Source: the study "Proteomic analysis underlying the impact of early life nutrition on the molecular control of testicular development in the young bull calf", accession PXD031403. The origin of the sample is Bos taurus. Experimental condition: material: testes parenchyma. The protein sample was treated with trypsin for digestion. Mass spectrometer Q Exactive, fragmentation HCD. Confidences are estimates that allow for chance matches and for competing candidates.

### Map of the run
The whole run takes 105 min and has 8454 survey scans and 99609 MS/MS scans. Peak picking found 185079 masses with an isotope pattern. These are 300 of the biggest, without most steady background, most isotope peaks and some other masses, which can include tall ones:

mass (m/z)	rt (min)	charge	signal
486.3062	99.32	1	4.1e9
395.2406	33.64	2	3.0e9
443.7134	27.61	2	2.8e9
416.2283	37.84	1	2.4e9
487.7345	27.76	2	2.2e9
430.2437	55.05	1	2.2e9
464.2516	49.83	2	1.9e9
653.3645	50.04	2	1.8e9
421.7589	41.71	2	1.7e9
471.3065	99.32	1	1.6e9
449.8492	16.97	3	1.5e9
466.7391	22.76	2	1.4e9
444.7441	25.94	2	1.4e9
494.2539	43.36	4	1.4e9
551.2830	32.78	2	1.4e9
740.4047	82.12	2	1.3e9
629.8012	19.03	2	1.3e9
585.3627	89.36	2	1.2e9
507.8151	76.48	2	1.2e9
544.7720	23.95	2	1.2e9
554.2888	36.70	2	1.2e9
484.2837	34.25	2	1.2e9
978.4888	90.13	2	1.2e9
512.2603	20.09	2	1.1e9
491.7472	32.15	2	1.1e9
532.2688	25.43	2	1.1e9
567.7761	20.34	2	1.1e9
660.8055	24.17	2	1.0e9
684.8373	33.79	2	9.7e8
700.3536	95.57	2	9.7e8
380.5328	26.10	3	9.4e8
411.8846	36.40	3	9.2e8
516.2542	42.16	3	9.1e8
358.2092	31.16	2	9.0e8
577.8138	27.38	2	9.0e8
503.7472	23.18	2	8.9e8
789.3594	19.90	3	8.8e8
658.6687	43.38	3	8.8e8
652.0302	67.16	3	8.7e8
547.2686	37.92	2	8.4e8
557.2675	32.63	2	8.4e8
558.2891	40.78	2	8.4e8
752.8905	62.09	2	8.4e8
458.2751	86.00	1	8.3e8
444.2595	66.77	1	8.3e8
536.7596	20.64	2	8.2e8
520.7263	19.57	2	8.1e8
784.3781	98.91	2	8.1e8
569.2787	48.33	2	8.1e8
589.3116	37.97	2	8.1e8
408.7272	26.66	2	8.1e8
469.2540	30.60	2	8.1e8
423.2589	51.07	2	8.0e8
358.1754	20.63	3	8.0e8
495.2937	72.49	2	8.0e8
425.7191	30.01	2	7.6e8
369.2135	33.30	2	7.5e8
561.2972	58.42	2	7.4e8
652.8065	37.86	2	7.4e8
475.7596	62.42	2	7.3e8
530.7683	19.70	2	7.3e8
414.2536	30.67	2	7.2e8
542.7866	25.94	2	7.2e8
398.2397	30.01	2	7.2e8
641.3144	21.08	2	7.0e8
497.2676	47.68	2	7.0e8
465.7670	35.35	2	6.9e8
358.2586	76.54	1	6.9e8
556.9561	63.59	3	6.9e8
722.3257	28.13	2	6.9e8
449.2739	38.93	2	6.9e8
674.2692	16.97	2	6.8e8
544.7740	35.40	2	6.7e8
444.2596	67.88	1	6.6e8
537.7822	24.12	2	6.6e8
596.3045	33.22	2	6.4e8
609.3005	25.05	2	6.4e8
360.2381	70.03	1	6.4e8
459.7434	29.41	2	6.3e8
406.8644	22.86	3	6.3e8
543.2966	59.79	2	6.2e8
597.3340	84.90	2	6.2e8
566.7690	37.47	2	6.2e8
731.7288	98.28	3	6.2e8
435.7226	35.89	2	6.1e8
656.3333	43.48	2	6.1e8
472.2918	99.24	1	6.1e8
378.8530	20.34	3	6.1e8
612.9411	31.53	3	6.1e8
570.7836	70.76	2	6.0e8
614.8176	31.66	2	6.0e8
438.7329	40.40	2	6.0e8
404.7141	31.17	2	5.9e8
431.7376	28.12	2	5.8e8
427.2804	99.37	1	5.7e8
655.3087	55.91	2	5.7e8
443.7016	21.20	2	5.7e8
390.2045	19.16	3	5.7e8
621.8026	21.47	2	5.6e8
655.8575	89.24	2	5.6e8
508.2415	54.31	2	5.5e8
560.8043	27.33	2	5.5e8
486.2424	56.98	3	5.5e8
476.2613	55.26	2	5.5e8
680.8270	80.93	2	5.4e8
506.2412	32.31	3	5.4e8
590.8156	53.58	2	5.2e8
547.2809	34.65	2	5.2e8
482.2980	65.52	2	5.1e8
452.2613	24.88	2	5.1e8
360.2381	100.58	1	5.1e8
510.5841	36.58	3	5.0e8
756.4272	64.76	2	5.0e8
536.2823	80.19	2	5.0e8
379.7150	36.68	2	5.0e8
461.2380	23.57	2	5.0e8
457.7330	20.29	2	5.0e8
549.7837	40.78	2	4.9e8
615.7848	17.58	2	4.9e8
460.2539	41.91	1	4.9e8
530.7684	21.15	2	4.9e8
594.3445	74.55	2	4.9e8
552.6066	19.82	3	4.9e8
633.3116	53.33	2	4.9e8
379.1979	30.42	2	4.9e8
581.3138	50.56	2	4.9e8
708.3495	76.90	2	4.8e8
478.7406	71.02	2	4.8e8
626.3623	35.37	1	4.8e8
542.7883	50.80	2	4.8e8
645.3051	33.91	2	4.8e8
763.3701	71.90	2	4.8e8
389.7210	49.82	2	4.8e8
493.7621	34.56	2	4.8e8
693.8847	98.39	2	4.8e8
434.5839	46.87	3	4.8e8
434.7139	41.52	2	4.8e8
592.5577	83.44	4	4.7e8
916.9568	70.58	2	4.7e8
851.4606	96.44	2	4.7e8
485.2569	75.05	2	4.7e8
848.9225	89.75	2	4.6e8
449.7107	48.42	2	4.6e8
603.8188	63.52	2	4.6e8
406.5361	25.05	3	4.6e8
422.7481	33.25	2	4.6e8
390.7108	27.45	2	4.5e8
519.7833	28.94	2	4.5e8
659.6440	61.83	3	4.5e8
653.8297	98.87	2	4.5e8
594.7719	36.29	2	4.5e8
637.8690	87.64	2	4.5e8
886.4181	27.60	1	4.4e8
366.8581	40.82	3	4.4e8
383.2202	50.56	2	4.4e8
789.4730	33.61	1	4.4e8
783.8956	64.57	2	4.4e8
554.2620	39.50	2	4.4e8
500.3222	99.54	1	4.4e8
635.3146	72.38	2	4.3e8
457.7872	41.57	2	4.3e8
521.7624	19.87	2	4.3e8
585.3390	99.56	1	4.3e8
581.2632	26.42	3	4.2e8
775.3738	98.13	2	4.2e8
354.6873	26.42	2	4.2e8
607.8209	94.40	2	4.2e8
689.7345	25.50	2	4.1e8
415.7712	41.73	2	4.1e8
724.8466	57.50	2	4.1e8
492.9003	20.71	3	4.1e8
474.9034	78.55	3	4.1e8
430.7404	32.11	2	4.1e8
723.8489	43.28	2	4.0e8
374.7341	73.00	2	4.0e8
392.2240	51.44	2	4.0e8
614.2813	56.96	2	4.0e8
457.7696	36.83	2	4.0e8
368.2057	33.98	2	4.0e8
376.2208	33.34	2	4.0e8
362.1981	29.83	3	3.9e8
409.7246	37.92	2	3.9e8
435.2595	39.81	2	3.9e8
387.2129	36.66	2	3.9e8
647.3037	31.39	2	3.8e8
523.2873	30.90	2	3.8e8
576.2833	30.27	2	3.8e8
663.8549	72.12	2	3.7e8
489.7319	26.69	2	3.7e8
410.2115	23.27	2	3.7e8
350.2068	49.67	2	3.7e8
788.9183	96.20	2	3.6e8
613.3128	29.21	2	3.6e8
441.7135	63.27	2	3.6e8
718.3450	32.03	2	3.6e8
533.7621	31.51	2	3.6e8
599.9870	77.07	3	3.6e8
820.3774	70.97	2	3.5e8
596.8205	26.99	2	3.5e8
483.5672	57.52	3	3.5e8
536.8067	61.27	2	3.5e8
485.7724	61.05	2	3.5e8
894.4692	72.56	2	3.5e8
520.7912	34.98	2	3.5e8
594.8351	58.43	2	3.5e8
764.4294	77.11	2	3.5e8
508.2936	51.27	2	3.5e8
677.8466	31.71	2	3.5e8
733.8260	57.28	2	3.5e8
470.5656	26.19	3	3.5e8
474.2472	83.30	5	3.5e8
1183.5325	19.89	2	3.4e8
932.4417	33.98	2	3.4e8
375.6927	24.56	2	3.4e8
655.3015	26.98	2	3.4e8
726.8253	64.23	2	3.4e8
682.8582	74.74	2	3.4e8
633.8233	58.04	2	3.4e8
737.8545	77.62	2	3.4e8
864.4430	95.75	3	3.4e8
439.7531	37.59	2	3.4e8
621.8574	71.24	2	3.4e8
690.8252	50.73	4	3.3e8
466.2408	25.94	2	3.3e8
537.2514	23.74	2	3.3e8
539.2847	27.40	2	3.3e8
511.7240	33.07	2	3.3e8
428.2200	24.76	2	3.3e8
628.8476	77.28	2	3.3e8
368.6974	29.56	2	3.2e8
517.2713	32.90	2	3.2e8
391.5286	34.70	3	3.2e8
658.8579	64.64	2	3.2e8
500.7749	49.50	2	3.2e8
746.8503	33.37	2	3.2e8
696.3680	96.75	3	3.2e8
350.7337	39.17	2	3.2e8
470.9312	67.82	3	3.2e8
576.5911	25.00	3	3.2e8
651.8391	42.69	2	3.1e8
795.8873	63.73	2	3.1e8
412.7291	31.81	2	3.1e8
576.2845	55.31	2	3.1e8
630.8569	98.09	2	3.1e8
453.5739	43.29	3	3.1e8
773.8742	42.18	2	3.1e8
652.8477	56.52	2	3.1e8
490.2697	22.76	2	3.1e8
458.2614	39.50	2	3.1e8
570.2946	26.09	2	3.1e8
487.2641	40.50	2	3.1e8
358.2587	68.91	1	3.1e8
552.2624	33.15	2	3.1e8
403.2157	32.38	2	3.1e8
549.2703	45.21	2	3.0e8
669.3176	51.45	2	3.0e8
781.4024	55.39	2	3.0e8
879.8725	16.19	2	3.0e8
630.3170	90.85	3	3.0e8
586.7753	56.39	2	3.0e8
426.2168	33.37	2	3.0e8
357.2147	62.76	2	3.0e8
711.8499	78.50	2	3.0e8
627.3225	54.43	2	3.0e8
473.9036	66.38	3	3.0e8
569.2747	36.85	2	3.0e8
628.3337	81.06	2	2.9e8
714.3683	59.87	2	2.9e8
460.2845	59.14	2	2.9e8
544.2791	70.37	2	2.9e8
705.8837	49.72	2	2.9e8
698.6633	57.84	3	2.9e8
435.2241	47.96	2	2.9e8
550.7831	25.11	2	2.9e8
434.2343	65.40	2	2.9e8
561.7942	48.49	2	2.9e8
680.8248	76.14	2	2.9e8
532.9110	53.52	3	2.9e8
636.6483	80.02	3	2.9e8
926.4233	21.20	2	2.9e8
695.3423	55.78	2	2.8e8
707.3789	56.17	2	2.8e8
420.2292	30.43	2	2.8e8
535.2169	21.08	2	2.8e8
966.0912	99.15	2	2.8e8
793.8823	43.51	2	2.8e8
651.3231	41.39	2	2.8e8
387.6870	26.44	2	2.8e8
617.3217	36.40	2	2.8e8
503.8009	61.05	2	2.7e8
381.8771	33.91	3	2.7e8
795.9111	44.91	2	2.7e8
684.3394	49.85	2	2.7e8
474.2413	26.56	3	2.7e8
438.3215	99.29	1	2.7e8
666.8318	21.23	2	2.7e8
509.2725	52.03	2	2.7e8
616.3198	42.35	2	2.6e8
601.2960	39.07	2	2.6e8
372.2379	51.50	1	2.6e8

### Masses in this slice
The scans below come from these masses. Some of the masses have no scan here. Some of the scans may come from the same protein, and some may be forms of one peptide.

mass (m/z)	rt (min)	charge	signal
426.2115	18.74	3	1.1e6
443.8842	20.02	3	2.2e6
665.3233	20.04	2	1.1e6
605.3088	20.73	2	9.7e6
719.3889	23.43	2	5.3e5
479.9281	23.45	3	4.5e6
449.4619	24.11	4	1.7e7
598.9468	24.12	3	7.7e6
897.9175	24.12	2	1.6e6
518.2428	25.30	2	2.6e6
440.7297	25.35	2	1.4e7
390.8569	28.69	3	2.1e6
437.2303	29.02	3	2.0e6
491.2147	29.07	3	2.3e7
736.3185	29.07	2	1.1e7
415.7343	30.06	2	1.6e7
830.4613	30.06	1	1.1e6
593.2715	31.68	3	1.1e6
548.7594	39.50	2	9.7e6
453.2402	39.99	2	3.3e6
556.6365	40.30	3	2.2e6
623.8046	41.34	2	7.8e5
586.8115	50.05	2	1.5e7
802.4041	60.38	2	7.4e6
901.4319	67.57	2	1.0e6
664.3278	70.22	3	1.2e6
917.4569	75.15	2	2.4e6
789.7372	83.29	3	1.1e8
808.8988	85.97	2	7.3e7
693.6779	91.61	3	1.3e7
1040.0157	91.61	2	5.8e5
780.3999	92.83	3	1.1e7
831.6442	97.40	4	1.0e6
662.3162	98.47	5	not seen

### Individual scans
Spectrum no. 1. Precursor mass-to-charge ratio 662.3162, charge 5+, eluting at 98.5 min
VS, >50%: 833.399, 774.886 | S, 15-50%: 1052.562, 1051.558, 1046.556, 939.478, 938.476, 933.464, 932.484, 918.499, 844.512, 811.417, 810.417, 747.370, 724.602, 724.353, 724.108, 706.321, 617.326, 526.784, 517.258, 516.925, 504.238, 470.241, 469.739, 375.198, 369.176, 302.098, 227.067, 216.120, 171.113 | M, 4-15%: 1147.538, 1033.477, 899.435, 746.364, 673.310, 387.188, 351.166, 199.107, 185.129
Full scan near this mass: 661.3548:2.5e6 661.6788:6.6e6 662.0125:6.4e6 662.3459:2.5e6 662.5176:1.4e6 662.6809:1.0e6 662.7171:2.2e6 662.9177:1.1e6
Identified fragments: 1033.477 -> y8, 774.886 -> y13^2, 516.925 -> y13^3, 302.098 -> b3 +EDG, 227.067 -> b2-18, 517.258 -> y13^3 13C
Interpretation: EDGLPTGYLFVWHEDPPAHLFEHMDLNK, probability 60%
Source protein: Peptidyl-prolyl cis-trans isomerase FKBP10 (FKBP10, Q2HJ89), if the peptide is right

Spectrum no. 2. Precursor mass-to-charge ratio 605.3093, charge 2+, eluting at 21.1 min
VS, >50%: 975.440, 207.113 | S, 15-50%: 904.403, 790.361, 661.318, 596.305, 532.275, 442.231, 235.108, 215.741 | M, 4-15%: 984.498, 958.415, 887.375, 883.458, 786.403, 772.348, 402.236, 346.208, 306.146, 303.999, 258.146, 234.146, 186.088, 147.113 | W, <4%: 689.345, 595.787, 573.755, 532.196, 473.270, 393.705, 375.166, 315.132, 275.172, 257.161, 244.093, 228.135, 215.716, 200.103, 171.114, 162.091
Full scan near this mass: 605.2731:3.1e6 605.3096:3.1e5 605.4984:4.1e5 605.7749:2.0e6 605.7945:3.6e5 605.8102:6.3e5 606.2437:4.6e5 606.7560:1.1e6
Identified fragments: 147.113 -> y1 +K, 234.146 -> y2 +S, 402.236 -> y4 +PA, 473.270 -> y5 +A, 689.345 -> y7 +SE, 786.403 -> y8 +P, 393.705 -> y8^2, 883.458 -> y9 +P, 442.231 -> y9^2, 984.498 -> y10 +T, 532.275 -> y11-18^2, 596.305 -> prec-18^2
Interpretation: QPTPPSEAPASK, probability 99%
Source protein: Kinectin 1 (KTN1, A0AAA9SFW6)
Further peaks fit a co-eluting peptide: SFANEEGEAQK [z=2] - 235.108 -> b2, 275.172 -> y2, 306.146 -> b3, 346.208 -> y3, 661.318 -> y6, 790.361 -> y7, 904.403 -> y8, 975.440 -> y9

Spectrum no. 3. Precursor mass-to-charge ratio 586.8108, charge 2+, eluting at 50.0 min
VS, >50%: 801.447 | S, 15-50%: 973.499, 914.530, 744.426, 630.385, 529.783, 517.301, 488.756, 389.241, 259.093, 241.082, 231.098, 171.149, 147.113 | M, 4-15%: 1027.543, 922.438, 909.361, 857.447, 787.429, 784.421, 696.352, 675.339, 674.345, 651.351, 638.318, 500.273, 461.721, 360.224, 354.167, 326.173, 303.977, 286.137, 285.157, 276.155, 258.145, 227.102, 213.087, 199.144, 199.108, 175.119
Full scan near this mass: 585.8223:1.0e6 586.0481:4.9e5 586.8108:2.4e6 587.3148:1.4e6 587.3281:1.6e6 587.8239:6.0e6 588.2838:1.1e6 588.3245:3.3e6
Identified fragments: 147.113 -> y1 +K, 276.155 -> y2 +E, 389.241 -> y3 +L, 517.301 -> y4 +Q, 630.385 -> y5 +I, 744.426 -> y6 +N, 801.447 -> y7 +G, 914.530 -> y8 +I, 259.093 -> b2 +EE, 258.145 -> y2-18, 500.273 -> y4-17, 784.421 -> y7-17, 241.082 -> b2-18, 354.167 -> b3-18, 638.318 -> b6-18, 231.098 -> a2, 285.157 -> IGN internal
Interpretation: EEIGNIQLEK, probability 99%
Source protein: Kinectin 1 (KTN1, A0AAA9SFW6)

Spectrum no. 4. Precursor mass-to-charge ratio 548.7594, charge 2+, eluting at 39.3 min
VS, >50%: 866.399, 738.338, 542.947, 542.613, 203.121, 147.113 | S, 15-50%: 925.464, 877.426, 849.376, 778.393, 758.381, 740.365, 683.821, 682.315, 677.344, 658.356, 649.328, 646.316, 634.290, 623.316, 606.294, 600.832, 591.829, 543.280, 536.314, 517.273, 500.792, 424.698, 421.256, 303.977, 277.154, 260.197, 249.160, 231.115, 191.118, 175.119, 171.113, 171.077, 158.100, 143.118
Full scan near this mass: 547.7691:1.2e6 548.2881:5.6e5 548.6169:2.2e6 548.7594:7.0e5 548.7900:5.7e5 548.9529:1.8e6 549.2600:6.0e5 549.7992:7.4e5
Identified fragments: 175.119 -> y1 +R, 421.256 -> y3 +FV, 623.316 -> y5 +SD, 738.338 -> y6 +D, 866.399 -> y7 +Q, 231.115 -> b2 +MV, 606.294 -> y5-17, 849.376 -> y7-17, 424.698 -> y7-18^2, 203.121 -> a2
Interpretation: MVQDSDFVR, probability 99%
Source protein: Peptidyl-prolyl cis-trans isomerase FKBP10 (FKBP10, Q2HJ89)

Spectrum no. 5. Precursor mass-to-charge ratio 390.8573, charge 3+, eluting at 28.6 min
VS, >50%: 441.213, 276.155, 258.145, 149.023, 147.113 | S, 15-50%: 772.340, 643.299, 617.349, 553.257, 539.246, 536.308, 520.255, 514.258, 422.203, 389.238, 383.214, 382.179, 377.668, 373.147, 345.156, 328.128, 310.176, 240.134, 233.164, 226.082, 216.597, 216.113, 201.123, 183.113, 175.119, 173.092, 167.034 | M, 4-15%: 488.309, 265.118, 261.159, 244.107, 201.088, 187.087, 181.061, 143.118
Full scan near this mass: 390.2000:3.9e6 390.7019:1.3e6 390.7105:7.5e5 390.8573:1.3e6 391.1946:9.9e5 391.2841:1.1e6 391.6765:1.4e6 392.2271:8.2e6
Identified fragments: 175.119 -> y1 +R, 383.214 -> y3 +AH, 514.258 -> y4 +M, 643.299 -> y5 +E, 772.340 -> y6 +E, 377.668 -> y6-18^2, 310.176 -> b3-18, 201.123 -> a2
Interpretation: EVVAEEMAHR, probability 99%
Source protein: Formin-binding protein 1-like (FNBP1L, A0A3Q1MAC0)

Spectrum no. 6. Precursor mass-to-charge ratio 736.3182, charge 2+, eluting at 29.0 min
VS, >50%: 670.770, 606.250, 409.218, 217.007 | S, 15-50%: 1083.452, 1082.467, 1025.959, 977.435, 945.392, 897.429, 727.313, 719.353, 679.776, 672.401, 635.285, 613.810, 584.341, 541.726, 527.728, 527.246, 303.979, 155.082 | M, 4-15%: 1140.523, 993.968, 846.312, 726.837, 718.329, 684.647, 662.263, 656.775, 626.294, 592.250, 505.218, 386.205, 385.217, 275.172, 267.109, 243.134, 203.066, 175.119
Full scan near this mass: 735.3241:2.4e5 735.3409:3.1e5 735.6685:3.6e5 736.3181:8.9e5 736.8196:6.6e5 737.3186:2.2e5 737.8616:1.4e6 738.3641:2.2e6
Identified fragments: 527.246 -> y4, 897.429 -> y7 +DRV, 1140.523 -> y9 +DQ, 635.285 -> y10^2 +E, 203.066 -> b2 +SD, 846.312 -> b7, 945.392 -> b8 +V, 541.726 -> b9^2 +H, 606.250 -> b10^2 +E, 670.770 -> b11^2 +E, 243.134 -> y2-18, 626.294 -> y10-18^2, 662.263 -> b11-17^2, 727.313 -> prec-18^2, 267.109 -> HE internal
Interpretation: SDEDQDRVHEEL, probability 99%
Source protein: Peptidyl-prolyl cis-trans isomerase FKBP10 (FKBP10, Q2HJ89)

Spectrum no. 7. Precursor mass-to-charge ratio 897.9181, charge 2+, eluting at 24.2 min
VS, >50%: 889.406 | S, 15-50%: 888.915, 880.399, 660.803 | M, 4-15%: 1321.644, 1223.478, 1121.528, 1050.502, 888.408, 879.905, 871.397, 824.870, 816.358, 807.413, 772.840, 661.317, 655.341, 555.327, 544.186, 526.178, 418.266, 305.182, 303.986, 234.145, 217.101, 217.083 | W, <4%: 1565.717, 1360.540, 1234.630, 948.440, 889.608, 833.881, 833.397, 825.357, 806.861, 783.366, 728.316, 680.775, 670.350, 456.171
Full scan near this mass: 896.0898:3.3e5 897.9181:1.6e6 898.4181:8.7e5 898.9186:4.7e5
Identified fragments: 234.145 -> y2 +SK, 305.182 -> y3 +A, 418.266 -> y4 +L, 555.327 -> y5 +H, 670.350 -> y6 +D, 807.413 -> y7 +H, 1050.502 -> y9 +NE, 1121.528 -> y10 +A, 1234.630 -> y11 +L, 1321.644 -> y12 +S, 661.317 -> y12^2, 1565.717 -> y14 +ED, 783.366 -> y14^2, 833.881 -> y15^2 +T, 824.870 -> b15^2, 456.171 -> b4-18, 544.186 -> b5-17, 728.316 -> b7-17, 1223.478 -> b11-17, 1360.540 -> b12-17, 680.775 -> b12-17^2, 772.840 -> b14-17^2, 816.358 -> b15-17^2, 888.915 -> prec-18^2, 889.406 -> prec-17^2
Interpretation: QTEDSLANEHDHLASK, probability 99%
Source protein: Kinectin 1 (KTN1, A0AAA9SFW6)

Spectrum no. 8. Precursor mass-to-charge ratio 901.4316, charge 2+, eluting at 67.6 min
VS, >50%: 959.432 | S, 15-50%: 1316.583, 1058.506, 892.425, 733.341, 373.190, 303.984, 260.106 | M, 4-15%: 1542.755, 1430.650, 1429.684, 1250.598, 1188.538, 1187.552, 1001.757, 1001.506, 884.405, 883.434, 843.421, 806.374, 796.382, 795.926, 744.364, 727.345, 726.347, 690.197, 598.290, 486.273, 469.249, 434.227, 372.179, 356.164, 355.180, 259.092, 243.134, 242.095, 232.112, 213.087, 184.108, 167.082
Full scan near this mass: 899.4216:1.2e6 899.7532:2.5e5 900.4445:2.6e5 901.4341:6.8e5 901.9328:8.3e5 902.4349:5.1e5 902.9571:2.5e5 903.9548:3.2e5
Identified fragments: 434.227 -> y4, 733.341 -> y7 +PSD, 959.432 -> y9 +PE, 1058.506 -> y10 +V, 1187.552 -> y11 +E, 1316.583 -> y12 +E, 1429.684 -> y13 +L, 1542.755 -> y14 +L, 260.106 -> b2 +QM, 373.190 -> b3 +L, 486.273 -> b4 +L, 744.364 -> b6 +EE, 843.421 -> b7 +V, 242.095 -> b2-18, 355.180 -> b3-18, 356.164 -> b3-17, 469.249 -> b4-17, 598.290 -> b5-17, 726.347 -> b6-18, 727.345 -> b6-17, 232.112 -> a2, 892.425 -> prec-18^2, 243.134 -> LE internal, 259.092 -> EE internal, 372.179 -> LEE internal
Interpretation: QMLLEEVPEPSDASEK, probability 99%
Source protein: Ubiquinol-cytochrome c reductase complex assembly factor 4 (UQCC4, Q1ECT8)

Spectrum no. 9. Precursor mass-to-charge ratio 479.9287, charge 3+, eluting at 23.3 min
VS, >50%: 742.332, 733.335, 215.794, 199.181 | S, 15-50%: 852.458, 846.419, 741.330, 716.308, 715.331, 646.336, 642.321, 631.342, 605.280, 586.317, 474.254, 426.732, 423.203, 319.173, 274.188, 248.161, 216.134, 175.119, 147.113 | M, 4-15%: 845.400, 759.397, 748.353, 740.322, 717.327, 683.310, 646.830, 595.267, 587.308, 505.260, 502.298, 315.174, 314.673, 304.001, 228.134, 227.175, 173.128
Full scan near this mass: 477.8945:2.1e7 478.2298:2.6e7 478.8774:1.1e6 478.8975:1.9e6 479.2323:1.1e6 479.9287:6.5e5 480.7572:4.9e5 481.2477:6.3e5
Identified fragments: 147.113 -> y1 +K, 248.161 -> y2 +T, 505.260 -> y4 +QE, 642.321 -> y5 +H, 852.458 -> y7 +PL, 426.732 -> y7^2, 586.317 -> b5, 646.336 -> b11^2, 646.830 -> y11-17^2, 474.254 -> prec-17^3
Interpretation: KQESLPLHQETK, probability 90%
Source protein: Kinectin 1 (KTN1, A0AAA9SFW6)

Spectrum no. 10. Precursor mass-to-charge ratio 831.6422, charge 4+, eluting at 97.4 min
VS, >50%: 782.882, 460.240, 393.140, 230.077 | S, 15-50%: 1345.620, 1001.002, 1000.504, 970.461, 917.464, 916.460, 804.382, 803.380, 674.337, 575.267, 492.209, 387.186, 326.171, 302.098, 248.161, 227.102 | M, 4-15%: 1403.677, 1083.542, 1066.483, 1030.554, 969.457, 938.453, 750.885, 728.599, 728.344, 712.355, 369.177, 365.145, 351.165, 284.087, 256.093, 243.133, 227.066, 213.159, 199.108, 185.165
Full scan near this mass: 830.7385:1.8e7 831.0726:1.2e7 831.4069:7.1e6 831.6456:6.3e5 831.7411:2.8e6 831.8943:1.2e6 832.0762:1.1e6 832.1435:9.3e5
Identified fragments: 387.186 -> y6^2, 782.882 -> y13^2, 1066.483 -> y17^2, 970.461 -> y24^3, 302.098 -> b3 +EDG, 750.885 -> y13-64^2, 227.066 -> b2-18, 284.087 -> b3-18
Interpretation: EDGLPTGYLFVWHEDPPAHLFEHM(+15.99)DLNK, probability 60%
Source protein: Peptidyl-prolyl cis-trans isomerase FKBP10 (FKBP10, Q2HJ89), if the peptide is right
Further peaks fit a co-eluting peptide: DNYVPEVSALDQEIIEVDPDTK [z=3] - 230.077 -> b2, 248.161 -> y2, 393.140 -> b3, 460.240 -> y4, 492.209 -> b4, 575.267 -> y5, 674.337 -> y6, 803.380 -> y7, 916.460 -> y8

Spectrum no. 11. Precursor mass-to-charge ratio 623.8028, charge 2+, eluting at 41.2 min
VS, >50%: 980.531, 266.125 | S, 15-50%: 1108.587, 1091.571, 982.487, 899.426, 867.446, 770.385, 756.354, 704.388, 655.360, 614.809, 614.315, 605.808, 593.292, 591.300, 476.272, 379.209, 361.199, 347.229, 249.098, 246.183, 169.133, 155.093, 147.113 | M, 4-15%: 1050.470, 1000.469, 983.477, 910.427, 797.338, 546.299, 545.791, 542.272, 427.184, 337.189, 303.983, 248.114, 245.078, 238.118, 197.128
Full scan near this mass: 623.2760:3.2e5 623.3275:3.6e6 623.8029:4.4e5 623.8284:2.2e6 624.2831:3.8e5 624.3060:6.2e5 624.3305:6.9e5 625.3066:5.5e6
Identified fragments: none made
Interpretation: no reliable match
Some peaks fit a peptide that may have been co-isolated: HQLYIDETVK [z=2] - 147.113 -> y1, 246.183 -> y2, 266.125 -> b2, 347.229 -> y3, 379.209 -> b3, 476.272 -> y4, 542.272 -> b4, 591.300 -> y5, 655.360 -> b5, 770.385 -> b6, 867.446 -> y7, 899.426 -> b7, 980.531 -> y8, 1000.469 -> b8, 1108.587 -> y9

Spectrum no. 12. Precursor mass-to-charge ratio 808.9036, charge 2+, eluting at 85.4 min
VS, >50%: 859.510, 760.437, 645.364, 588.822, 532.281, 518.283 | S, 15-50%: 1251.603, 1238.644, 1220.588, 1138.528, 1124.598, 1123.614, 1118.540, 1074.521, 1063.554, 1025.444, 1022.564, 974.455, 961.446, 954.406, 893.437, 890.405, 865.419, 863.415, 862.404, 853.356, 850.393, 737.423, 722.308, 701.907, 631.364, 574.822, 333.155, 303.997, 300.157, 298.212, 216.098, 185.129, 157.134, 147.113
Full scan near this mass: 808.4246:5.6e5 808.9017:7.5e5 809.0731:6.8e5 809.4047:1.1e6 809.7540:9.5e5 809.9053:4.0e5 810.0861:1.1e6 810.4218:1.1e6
Identified fragments: 147.113 -> y1 +K, 760.437 -> y7, 859.510 -> y8 +V, 1022.564 -> y9 +Y, 1123.614 -> y10 +T, 1238.644 -> y11 +D, 216.098 -> b3 +GGT
Interpretation: GGTYDTYVGSGWLIK, probability 99%
Source protein: Peptidyl-prolyl cis-trans isomerase FKBP10 (FKBP10, Q2HJ89)
Further peaks fit a co-eluting peptide: LADLIERDHLLLATMEAM(+15.99)NGGK [z=3] - 185.129 -> b2, 300.157 -> b3, 853.356 -> y8, 954.406 -> y9, 1025.444 -> y10, 1063.554 -> b9, 1138.528 -> y11, 1251.603 -> y12

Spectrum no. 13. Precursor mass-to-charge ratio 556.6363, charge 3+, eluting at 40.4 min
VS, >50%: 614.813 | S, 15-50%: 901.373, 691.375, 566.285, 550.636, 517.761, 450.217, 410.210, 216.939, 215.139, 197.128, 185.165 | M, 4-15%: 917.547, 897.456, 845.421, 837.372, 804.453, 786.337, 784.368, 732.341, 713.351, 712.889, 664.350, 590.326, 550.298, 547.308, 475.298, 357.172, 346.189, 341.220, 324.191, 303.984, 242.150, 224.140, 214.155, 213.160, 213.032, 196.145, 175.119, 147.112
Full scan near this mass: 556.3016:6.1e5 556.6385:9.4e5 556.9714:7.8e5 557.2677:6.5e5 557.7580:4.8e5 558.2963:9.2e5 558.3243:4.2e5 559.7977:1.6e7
Identified fragments: 175.119 -> y1 +R, 357.172 -> y7^2, 784.368 -> y8 +A, 897.456 -> y9 +L, 517.761 -> y10^2 +H, 566.285 -> y11^2 +P, 614.813 -> y12^2 +P, 664.350 -> y13^2 +V, 242.150 -> b2 +QL, 341.220 -> b3 +V, 224.140 -> b2-18, 324.191 -> b3-17, 214.155 -> a2, 550.636 -> prec-18^3, 185.165 -> LV-28 internal, 197.128 -> VP internal, 213.160 -> LV internal
Interpretation: QLVVPPHLAHGESGAR, probability 99%
Source protein: Peptidyl-prolyl cis-trans isomerase FKBP10 (FKBP10, Q2HJ89)

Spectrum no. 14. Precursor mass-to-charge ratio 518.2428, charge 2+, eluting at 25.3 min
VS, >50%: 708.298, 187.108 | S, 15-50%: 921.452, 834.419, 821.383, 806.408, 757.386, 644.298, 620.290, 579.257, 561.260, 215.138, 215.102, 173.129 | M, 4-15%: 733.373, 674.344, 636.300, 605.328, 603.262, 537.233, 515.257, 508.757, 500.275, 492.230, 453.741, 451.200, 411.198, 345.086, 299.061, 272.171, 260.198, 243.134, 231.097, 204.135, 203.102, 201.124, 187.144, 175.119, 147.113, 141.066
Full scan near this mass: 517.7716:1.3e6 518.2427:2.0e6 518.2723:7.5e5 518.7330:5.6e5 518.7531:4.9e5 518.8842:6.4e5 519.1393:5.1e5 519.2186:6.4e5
Identified fragments: 175.119 -> y1 +R, 451.200 -> y3 +M(+15.99)E, 579.257 -> y4 +Q, 708.298 -> y5 +E, 821.383 -> y6 +L, 411.198 -> y6^2, 215.102 -> b2 +DV, 515.257 -> y4-64, 644.298 -> y5-64, 757.386 -> y6-64, 187.108 -> a2, 215.138 -> LE-28 internal, 243.134 -> LE internal
Interpretation: DVLEQM(+15.99)ER, probability 99%
Source protein: Kinectin 1 (KTN1, A0AAA9SFW6)
Further peaks fit a co-eluting peptide: LSTLQDTEK [z=2] - 147.113 -> y1, 201.124 -> b2, 492.230 -> y4, 620.290 -> y5, 733.373 -> y6, 834.419 -> y7, 921.452 -> y8

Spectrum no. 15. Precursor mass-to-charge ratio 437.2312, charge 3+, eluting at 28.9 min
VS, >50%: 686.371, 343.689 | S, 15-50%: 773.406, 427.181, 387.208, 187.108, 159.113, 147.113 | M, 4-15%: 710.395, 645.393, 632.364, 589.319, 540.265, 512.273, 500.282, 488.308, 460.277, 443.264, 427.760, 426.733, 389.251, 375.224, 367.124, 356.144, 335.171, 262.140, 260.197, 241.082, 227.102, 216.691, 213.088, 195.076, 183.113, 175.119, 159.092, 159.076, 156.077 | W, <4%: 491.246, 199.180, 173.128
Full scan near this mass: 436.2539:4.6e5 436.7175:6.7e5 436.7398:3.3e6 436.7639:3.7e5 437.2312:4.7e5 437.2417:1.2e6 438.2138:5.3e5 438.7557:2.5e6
Identified fragments: 147.113 -> y1 +K, 426.733 -> y7^2, 241.082 -> b2-17
Interpretation: QESLPLHQETK, probability 60%
Source protein: Kinectin 1 (KTN1, A0AAA9SFW6), if the peptide is right

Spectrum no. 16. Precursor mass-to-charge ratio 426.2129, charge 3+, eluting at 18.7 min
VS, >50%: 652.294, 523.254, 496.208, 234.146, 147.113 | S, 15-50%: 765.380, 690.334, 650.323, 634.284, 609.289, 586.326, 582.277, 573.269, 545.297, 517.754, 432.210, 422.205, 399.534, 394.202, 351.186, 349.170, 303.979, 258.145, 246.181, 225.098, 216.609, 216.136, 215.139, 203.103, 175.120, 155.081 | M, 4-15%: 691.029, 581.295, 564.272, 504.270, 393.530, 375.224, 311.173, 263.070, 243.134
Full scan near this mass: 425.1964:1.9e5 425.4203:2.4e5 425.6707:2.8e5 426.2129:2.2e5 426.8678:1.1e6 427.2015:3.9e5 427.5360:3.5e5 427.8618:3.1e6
Identified fragments: 147.113 -> y1 +K, 246.181 -> y2 +V, 375.224 -> y3 +E, 690.334 -> y6 +EN(+0.98)A, 517.754 -> y9^2 +TDK, 582.277 -> y10^2 +E, 243.134 -> b2 +IE, 573.269 -> y10-18^2, 215.139 -> a2
Interpretation: IETDKEN(+0.98)AEVK, probability 95%
Source protein: Kinectin 1 (KTN1, A0AAA9SFW6)

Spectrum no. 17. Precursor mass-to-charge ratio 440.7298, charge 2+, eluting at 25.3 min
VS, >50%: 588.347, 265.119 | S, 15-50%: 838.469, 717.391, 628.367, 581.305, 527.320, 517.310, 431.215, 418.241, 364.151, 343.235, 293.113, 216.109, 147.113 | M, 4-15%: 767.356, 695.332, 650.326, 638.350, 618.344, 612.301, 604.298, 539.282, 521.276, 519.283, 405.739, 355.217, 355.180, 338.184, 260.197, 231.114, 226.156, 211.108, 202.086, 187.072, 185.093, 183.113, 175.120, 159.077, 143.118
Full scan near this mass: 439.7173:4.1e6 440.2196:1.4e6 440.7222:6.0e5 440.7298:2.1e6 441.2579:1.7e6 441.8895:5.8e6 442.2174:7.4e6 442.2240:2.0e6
Identified fragments: 175.120 -> y1 +R, 418.241 -> y4 +GSV, 517.310 -> y5 +V, 588.347 -> y6 +A, 717.391 -> y7 +E, 293.113 -> b2 +YE, 364.151 -> b3 +A, 265.119 -> a2
Interpretation: YEAVGSVR, probability 99%
Source protein: Methylthioribose-1-phosphate isomerase (MRI1, Q2NL31)

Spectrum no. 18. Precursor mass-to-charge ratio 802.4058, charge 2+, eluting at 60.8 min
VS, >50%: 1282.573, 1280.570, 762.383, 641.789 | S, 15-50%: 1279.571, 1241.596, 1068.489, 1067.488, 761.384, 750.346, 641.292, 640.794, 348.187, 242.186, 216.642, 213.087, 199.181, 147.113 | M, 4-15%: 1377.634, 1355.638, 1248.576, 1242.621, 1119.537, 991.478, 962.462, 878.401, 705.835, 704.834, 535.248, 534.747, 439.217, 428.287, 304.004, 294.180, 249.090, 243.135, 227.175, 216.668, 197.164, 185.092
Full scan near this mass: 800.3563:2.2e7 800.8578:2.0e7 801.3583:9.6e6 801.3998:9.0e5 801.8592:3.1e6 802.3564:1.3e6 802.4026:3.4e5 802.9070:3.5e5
Identified fragments: 147.113 -> y1 +K, 348.187 -> y3 +SN, 750.346 -> y6 +C(+57.02)EI, 878.401 -> y7 +Q, 991.478 -> y8 +L, 1119.537 -> y9 +Q, 1248.576 -> y10 +E, 1377.634 -> y11 +E, 227.175 -> b2 +LL, 199.181 -> a2
Interpretation: LLEEQLQC(+57.02)EISNK, probability 99%
Source protein: Kinectin 1 (KTN1, A0AAA9SFW6)

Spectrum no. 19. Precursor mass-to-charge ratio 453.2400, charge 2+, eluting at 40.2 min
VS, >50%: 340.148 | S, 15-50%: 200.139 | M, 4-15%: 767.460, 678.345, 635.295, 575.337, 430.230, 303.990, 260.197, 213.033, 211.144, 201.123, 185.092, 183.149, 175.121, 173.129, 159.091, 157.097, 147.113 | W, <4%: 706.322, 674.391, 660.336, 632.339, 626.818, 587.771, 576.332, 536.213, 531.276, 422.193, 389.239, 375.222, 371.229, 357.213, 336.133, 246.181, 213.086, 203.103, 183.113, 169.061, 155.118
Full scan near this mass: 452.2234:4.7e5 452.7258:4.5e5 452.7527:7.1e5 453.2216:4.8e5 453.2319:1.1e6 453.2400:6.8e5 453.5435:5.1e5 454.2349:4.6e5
Identified fragments: 147.113 -> y1 +K, 430.230 -> y4 +PEG, 531.276 -> y5 +T, 678.345 -> y6 +F, 660.336 -> y6-18, 200.139 -> a2
Interpretation: NIFTPEGK, probability 99%
Source protein: Mitochondrial carnitine/acylcarnitine carrier protein (SLC25A20, Q3SZA4)

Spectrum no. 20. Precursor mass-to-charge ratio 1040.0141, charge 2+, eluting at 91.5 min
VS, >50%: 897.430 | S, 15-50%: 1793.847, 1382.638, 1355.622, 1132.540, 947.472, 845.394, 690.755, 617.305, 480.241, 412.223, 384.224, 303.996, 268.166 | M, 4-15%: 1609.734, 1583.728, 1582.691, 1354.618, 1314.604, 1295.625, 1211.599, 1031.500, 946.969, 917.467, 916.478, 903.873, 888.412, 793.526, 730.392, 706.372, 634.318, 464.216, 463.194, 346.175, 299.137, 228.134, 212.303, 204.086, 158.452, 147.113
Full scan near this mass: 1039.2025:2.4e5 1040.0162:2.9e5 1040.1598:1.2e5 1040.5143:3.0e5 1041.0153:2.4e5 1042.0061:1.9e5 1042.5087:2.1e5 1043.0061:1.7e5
Identified fragments: 147.113 -> y1 +K, 480.241 -> y4 +GFE, 617.305 -> y5 +H, 730.392 -> y6 +L, 916.478 -> y7 +W, 1132.540 -> y9 +SE, 1295.625 -> y10 +Y, 1382.638 -> y11 +S, 1609.734 -> y13 +NL, 1793.847 -> y15 +PS, 897.430 -> y15^2, 946.969 -> y16^2 +V, 947.472 -> b9, 888.412 -> y15-18^2, 268.166 -> b3-18, 1031.500 -> prec-17^2, 228.134 -> NL internal, 299.137 -> PSN internal, 412.223 -> PSNL internal
Interpretation: VSVPSNLSYSEWLHGFEK, probability 99%
Source protein: Kinectin 1 (KTN1, A0AAA9SFW6)

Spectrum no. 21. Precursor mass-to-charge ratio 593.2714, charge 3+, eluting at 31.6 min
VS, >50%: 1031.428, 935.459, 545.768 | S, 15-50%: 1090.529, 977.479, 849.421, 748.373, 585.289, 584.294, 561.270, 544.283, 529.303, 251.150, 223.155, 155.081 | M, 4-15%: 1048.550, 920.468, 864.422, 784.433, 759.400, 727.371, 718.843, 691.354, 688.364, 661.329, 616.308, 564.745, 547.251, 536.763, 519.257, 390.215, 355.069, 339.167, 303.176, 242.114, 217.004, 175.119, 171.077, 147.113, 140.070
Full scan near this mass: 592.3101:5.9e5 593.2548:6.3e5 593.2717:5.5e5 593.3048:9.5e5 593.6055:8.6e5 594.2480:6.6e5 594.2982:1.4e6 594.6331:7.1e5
Identified fragments: 147.113 -> y1 +K, 561.270 -> y10^2, 661.329 -> y12^2 +SL, 718.843 -> y13^2 +D
Interpretation: (-17.03)-QTEDSLANEHDHLASK, probability 80%
Source protein: Kinectin 1 (KTN1, A0AAA9SFW6), if the peptide is right

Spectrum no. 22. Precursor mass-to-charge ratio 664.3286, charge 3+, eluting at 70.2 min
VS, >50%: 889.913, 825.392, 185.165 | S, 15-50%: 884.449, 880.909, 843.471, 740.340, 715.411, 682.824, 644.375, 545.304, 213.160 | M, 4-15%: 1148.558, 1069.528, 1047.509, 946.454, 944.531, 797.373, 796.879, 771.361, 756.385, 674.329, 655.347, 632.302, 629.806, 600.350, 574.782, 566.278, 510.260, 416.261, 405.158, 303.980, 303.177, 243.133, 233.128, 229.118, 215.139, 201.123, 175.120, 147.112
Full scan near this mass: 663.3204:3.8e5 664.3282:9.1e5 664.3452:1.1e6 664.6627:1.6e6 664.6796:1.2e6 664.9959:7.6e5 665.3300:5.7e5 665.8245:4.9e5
Identified fragments: 175.120 -> y1 +R, 632.302 -> y11^2, 682.824 -> y12^2 +T, 740.340 -> y13^2 +D, 796.879 -> y14^2 +L, 825.392 -> y15^2 +G, 889.913 -> y16^2 +E, 946.454 -> y17^2 +I, 213.160 -> b2 +VI, 880.909 -> y16-18^2, 185.165 -> a2, 201.123 -> LD-28 internal, 215.139 -> IE-28 internal, 229.118 -> LD internal, 243.133 -> IE internal
Interpretation: VIEGLDTGLQ(+0.98)GMC(+57.02)VGERR, probability 80%
Source protein: Peptidyl-prolyl cis-trans isomerase FKBP10 (FKBP10, Q2HJ89), if the peptide is right

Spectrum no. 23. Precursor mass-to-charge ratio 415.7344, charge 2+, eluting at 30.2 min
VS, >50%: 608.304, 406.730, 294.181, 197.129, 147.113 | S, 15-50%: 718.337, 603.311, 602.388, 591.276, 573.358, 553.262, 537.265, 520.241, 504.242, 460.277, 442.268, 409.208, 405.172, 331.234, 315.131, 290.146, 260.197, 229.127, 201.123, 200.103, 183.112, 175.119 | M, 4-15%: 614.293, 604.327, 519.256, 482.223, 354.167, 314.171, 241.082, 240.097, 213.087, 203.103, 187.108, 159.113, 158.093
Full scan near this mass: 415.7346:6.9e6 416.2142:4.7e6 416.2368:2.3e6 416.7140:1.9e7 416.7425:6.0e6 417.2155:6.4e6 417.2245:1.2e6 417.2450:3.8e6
Identified fragments: 147.113 -> y1 +K, 260.197 -> y2 +L, 331.234 -> y3 +A, 460.277 -> y4 +E, 573.358 -> y5 +I, 442.268 -> y4-18, 240.097 -> b2-18, 241.082 -> b2-17, 354.167 -> b3-17, 482.223 -> b4-18, 553.262 -> b5-18, 406.730 -> prec-18^2, 314.171 -> IEA internal
Interpretation: QEIEALK, probability 98%
Source protein: Kinectin 1 (KTN1, A0AAA9SFW6)

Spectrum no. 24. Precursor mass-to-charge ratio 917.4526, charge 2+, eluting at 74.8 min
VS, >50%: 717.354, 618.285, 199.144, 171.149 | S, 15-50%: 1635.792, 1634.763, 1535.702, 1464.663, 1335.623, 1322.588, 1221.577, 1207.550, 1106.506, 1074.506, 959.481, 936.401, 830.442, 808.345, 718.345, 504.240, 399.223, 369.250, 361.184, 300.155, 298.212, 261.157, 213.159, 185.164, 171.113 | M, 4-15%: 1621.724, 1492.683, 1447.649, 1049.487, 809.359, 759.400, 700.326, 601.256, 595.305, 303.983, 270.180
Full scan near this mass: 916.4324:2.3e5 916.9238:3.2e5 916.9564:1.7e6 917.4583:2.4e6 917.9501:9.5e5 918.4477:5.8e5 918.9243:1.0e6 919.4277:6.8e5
Identified fragments: 361.184 -> y3 +GER, 808.345 -> y7, 936.401 -> y8 +Q, 1049.487 -> y9 +L, 1106.506 -> y10 +G, 1207.550 -> y11 +T, 1322.588 -> y12 +D, 718.345 -> y13^2 +L, 1492.683 -> y14 +G, 1621.724 -> y15 +E, 213.159 -> b2 +VI, 399.223 -> b4 +EG, 185.164 -> a2, 300.155 -> IEG internal
Interpretation: VIEGLDTGLQGMC(+57.02)VGER, probability 90%
Source protein: Peptidyl-prolyl cis-trans isomerase FKBP10 (FKBP10, Q2HJ89)
Further peaks fit a co-eluting peptide: VVVAENFDEIVNNENK [z=2] - 199.144 -> b2, 261.157 -> y2, 298.212 -> b3, 369.250 -> b4, 504.240 -> y4, 618.285 -> y5, 717.354 -> y6, 759.400 -> b7, 959.481 -> y8, 1074.506 -> y9, 1221.577 -> y10, 1335.623 -> y11, 1464.663 -> y12, 1535.702 -> y13, 1634.763 -> y14

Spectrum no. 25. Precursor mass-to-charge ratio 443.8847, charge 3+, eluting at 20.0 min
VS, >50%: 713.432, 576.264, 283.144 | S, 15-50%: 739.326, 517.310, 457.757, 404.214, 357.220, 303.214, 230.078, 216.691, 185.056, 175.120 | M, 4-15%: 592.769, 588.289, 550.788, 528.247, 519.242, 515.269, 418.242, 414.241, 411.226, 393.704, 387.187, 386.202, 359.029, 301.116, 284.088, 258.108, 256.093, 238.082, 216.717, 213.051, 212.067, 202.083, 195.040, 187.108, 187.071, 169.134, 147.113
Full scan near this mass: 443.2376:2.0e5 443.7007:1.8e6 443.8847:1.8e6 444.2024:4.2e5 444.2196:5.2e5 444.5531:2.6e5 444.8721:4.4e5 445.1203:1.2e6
Identified fragments: 175.120 -> y1 +R, 303.214 -> y2 +K, 418.242 -> y3 +D, 517.310 -> y4 +V, 713.432 -> y6 +PV, 357.220 -> y6^2, 414.241 -> y7^2 +N, 457.757 -> y8^2 +S, 515.269 -> y9^2 +D, 550.788 -> y10^2 +A, 230.078 -> b2 +DN, 301.116 -> b3 +A, 212.067 -> b2-18, 213.051 -> b2-17, 284.088 -> b3-17, 202.083 -> a2, 187.071 -> AD internal, 411.226 -> PVVD internal
Interpretation: DNADSNPVVDKR, probability 99%
Source protein: Kinectin 1 (KTN1, A0AAA9SFW6)

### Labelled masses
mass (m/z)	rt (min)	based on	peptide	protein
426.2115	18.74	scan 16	IETDKEN(+0.98)AEVK	KTN1
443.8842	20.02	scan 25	DNADSNPVVDKR	KTN1
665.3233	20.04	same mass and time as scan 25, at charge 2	DNADSNPVVDKR	KTN1
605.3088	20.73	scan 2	QPTPPSEAPASK	KTN1
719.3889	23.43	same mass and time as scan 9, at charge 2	KQESLPLHQETK	KTN1
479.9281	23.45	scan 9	KQESLPLHQETK	KTN1
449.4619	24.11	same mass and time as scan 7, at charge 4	QTEDSLANEHDHLASK	KTN1
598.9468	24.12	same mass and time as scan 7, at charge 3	QTEDSLANEHDHLASK	KTN1
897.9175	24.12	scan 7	QTEDSLANEHDHLASK	KTN1
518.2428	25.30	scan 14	DVLEQM(+15.99)ER	KTN1
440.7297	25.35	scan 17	YEAVGSVR	MRI1
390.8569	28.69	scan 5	EVVAEEMAHR	FNBP1L
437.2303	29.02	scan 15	QESLPLHQETK (uncertain)	KTN1, if the peptide is right
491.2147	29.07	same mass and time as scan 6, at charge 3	SDEDQDRVHEEL	FKBP10
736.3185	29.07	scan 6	SDEDQDRVHEEL	FKBP10
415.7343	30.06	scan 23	QEIEALK	KTN1
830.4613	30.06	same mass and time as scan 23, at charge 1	QEIEALK	KTN1
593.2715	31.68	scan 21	(-17.03)-QTEDSLANEHDHLASK (uncertain)	KTN1, if the peptide is right
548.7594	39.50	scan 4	MVQDSDFVR	FKBP10
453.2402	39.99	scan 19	NIFTPEGK	SLC25A20
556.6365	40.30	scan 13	QLVVPPHLAHGESGAR	FKBP10
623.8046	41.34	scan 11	not assigned	-
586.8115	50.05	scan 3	EEIGNIQLEK	KTN1
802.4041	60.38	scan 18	LLEEQLQC(+57.02)EISNK	KTN1
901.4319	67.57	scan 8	QMLLEEVPEPSDASEK	UQCC4
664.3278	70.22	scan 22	VIEGLDTGLQ(+0.98)GMC(+57.02)VGERR (uncertain)	FKBP10, if the peptide is right
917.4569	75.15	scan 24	VIEGLDTGLQGMC(+57.02)VGER	FKBP10
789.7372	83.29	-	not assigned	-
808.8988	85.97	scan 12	GGTYDTYVGSGWLIK	FKBP10
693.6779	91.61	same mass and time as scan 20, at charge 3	VSVPSNLSYSEWLHGFEK	KTN1
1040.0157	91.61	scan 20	VSVPSNLSYSEWLHGFEK	KTN1
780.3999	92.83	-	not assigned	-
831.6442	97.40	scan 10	EDGLPTGYLFVWHEDPPAHLFEHM(+15.99)DLNK (uncertain)	FKBP10, if the peptide is right
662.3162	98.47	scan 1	EDGLPTGYLFVWHEDPPAHLFEHMDLNK (uncertain)	FKBP10, if the peptide is right

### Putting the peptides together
- Scans 2, 3, 7, 9, 14, 16, 18, 20, 23 and 25: 10 peptides of Kinectin 1 (KTN1, A0AAA9SFW6). These scans cover residues 151-162, 190-201, 238-249, 273-283, 618-633, 684-696, 728-735, 836-852 and 1083-1100 of its 1357 residues. Scans 15 and 21 may belong here too.
- Scans 4, 6, 12, 13 and 24: 5 peptides of Peptidyl-prolyl cis-trans isomerase FKBP10 (FKBP10, Q2HJ89). These scans cover residues 171-179, 199-213, 436-452, 454-469 and 572-583 of its 583 residues. Scans 1, 10 and 22 may belong here too.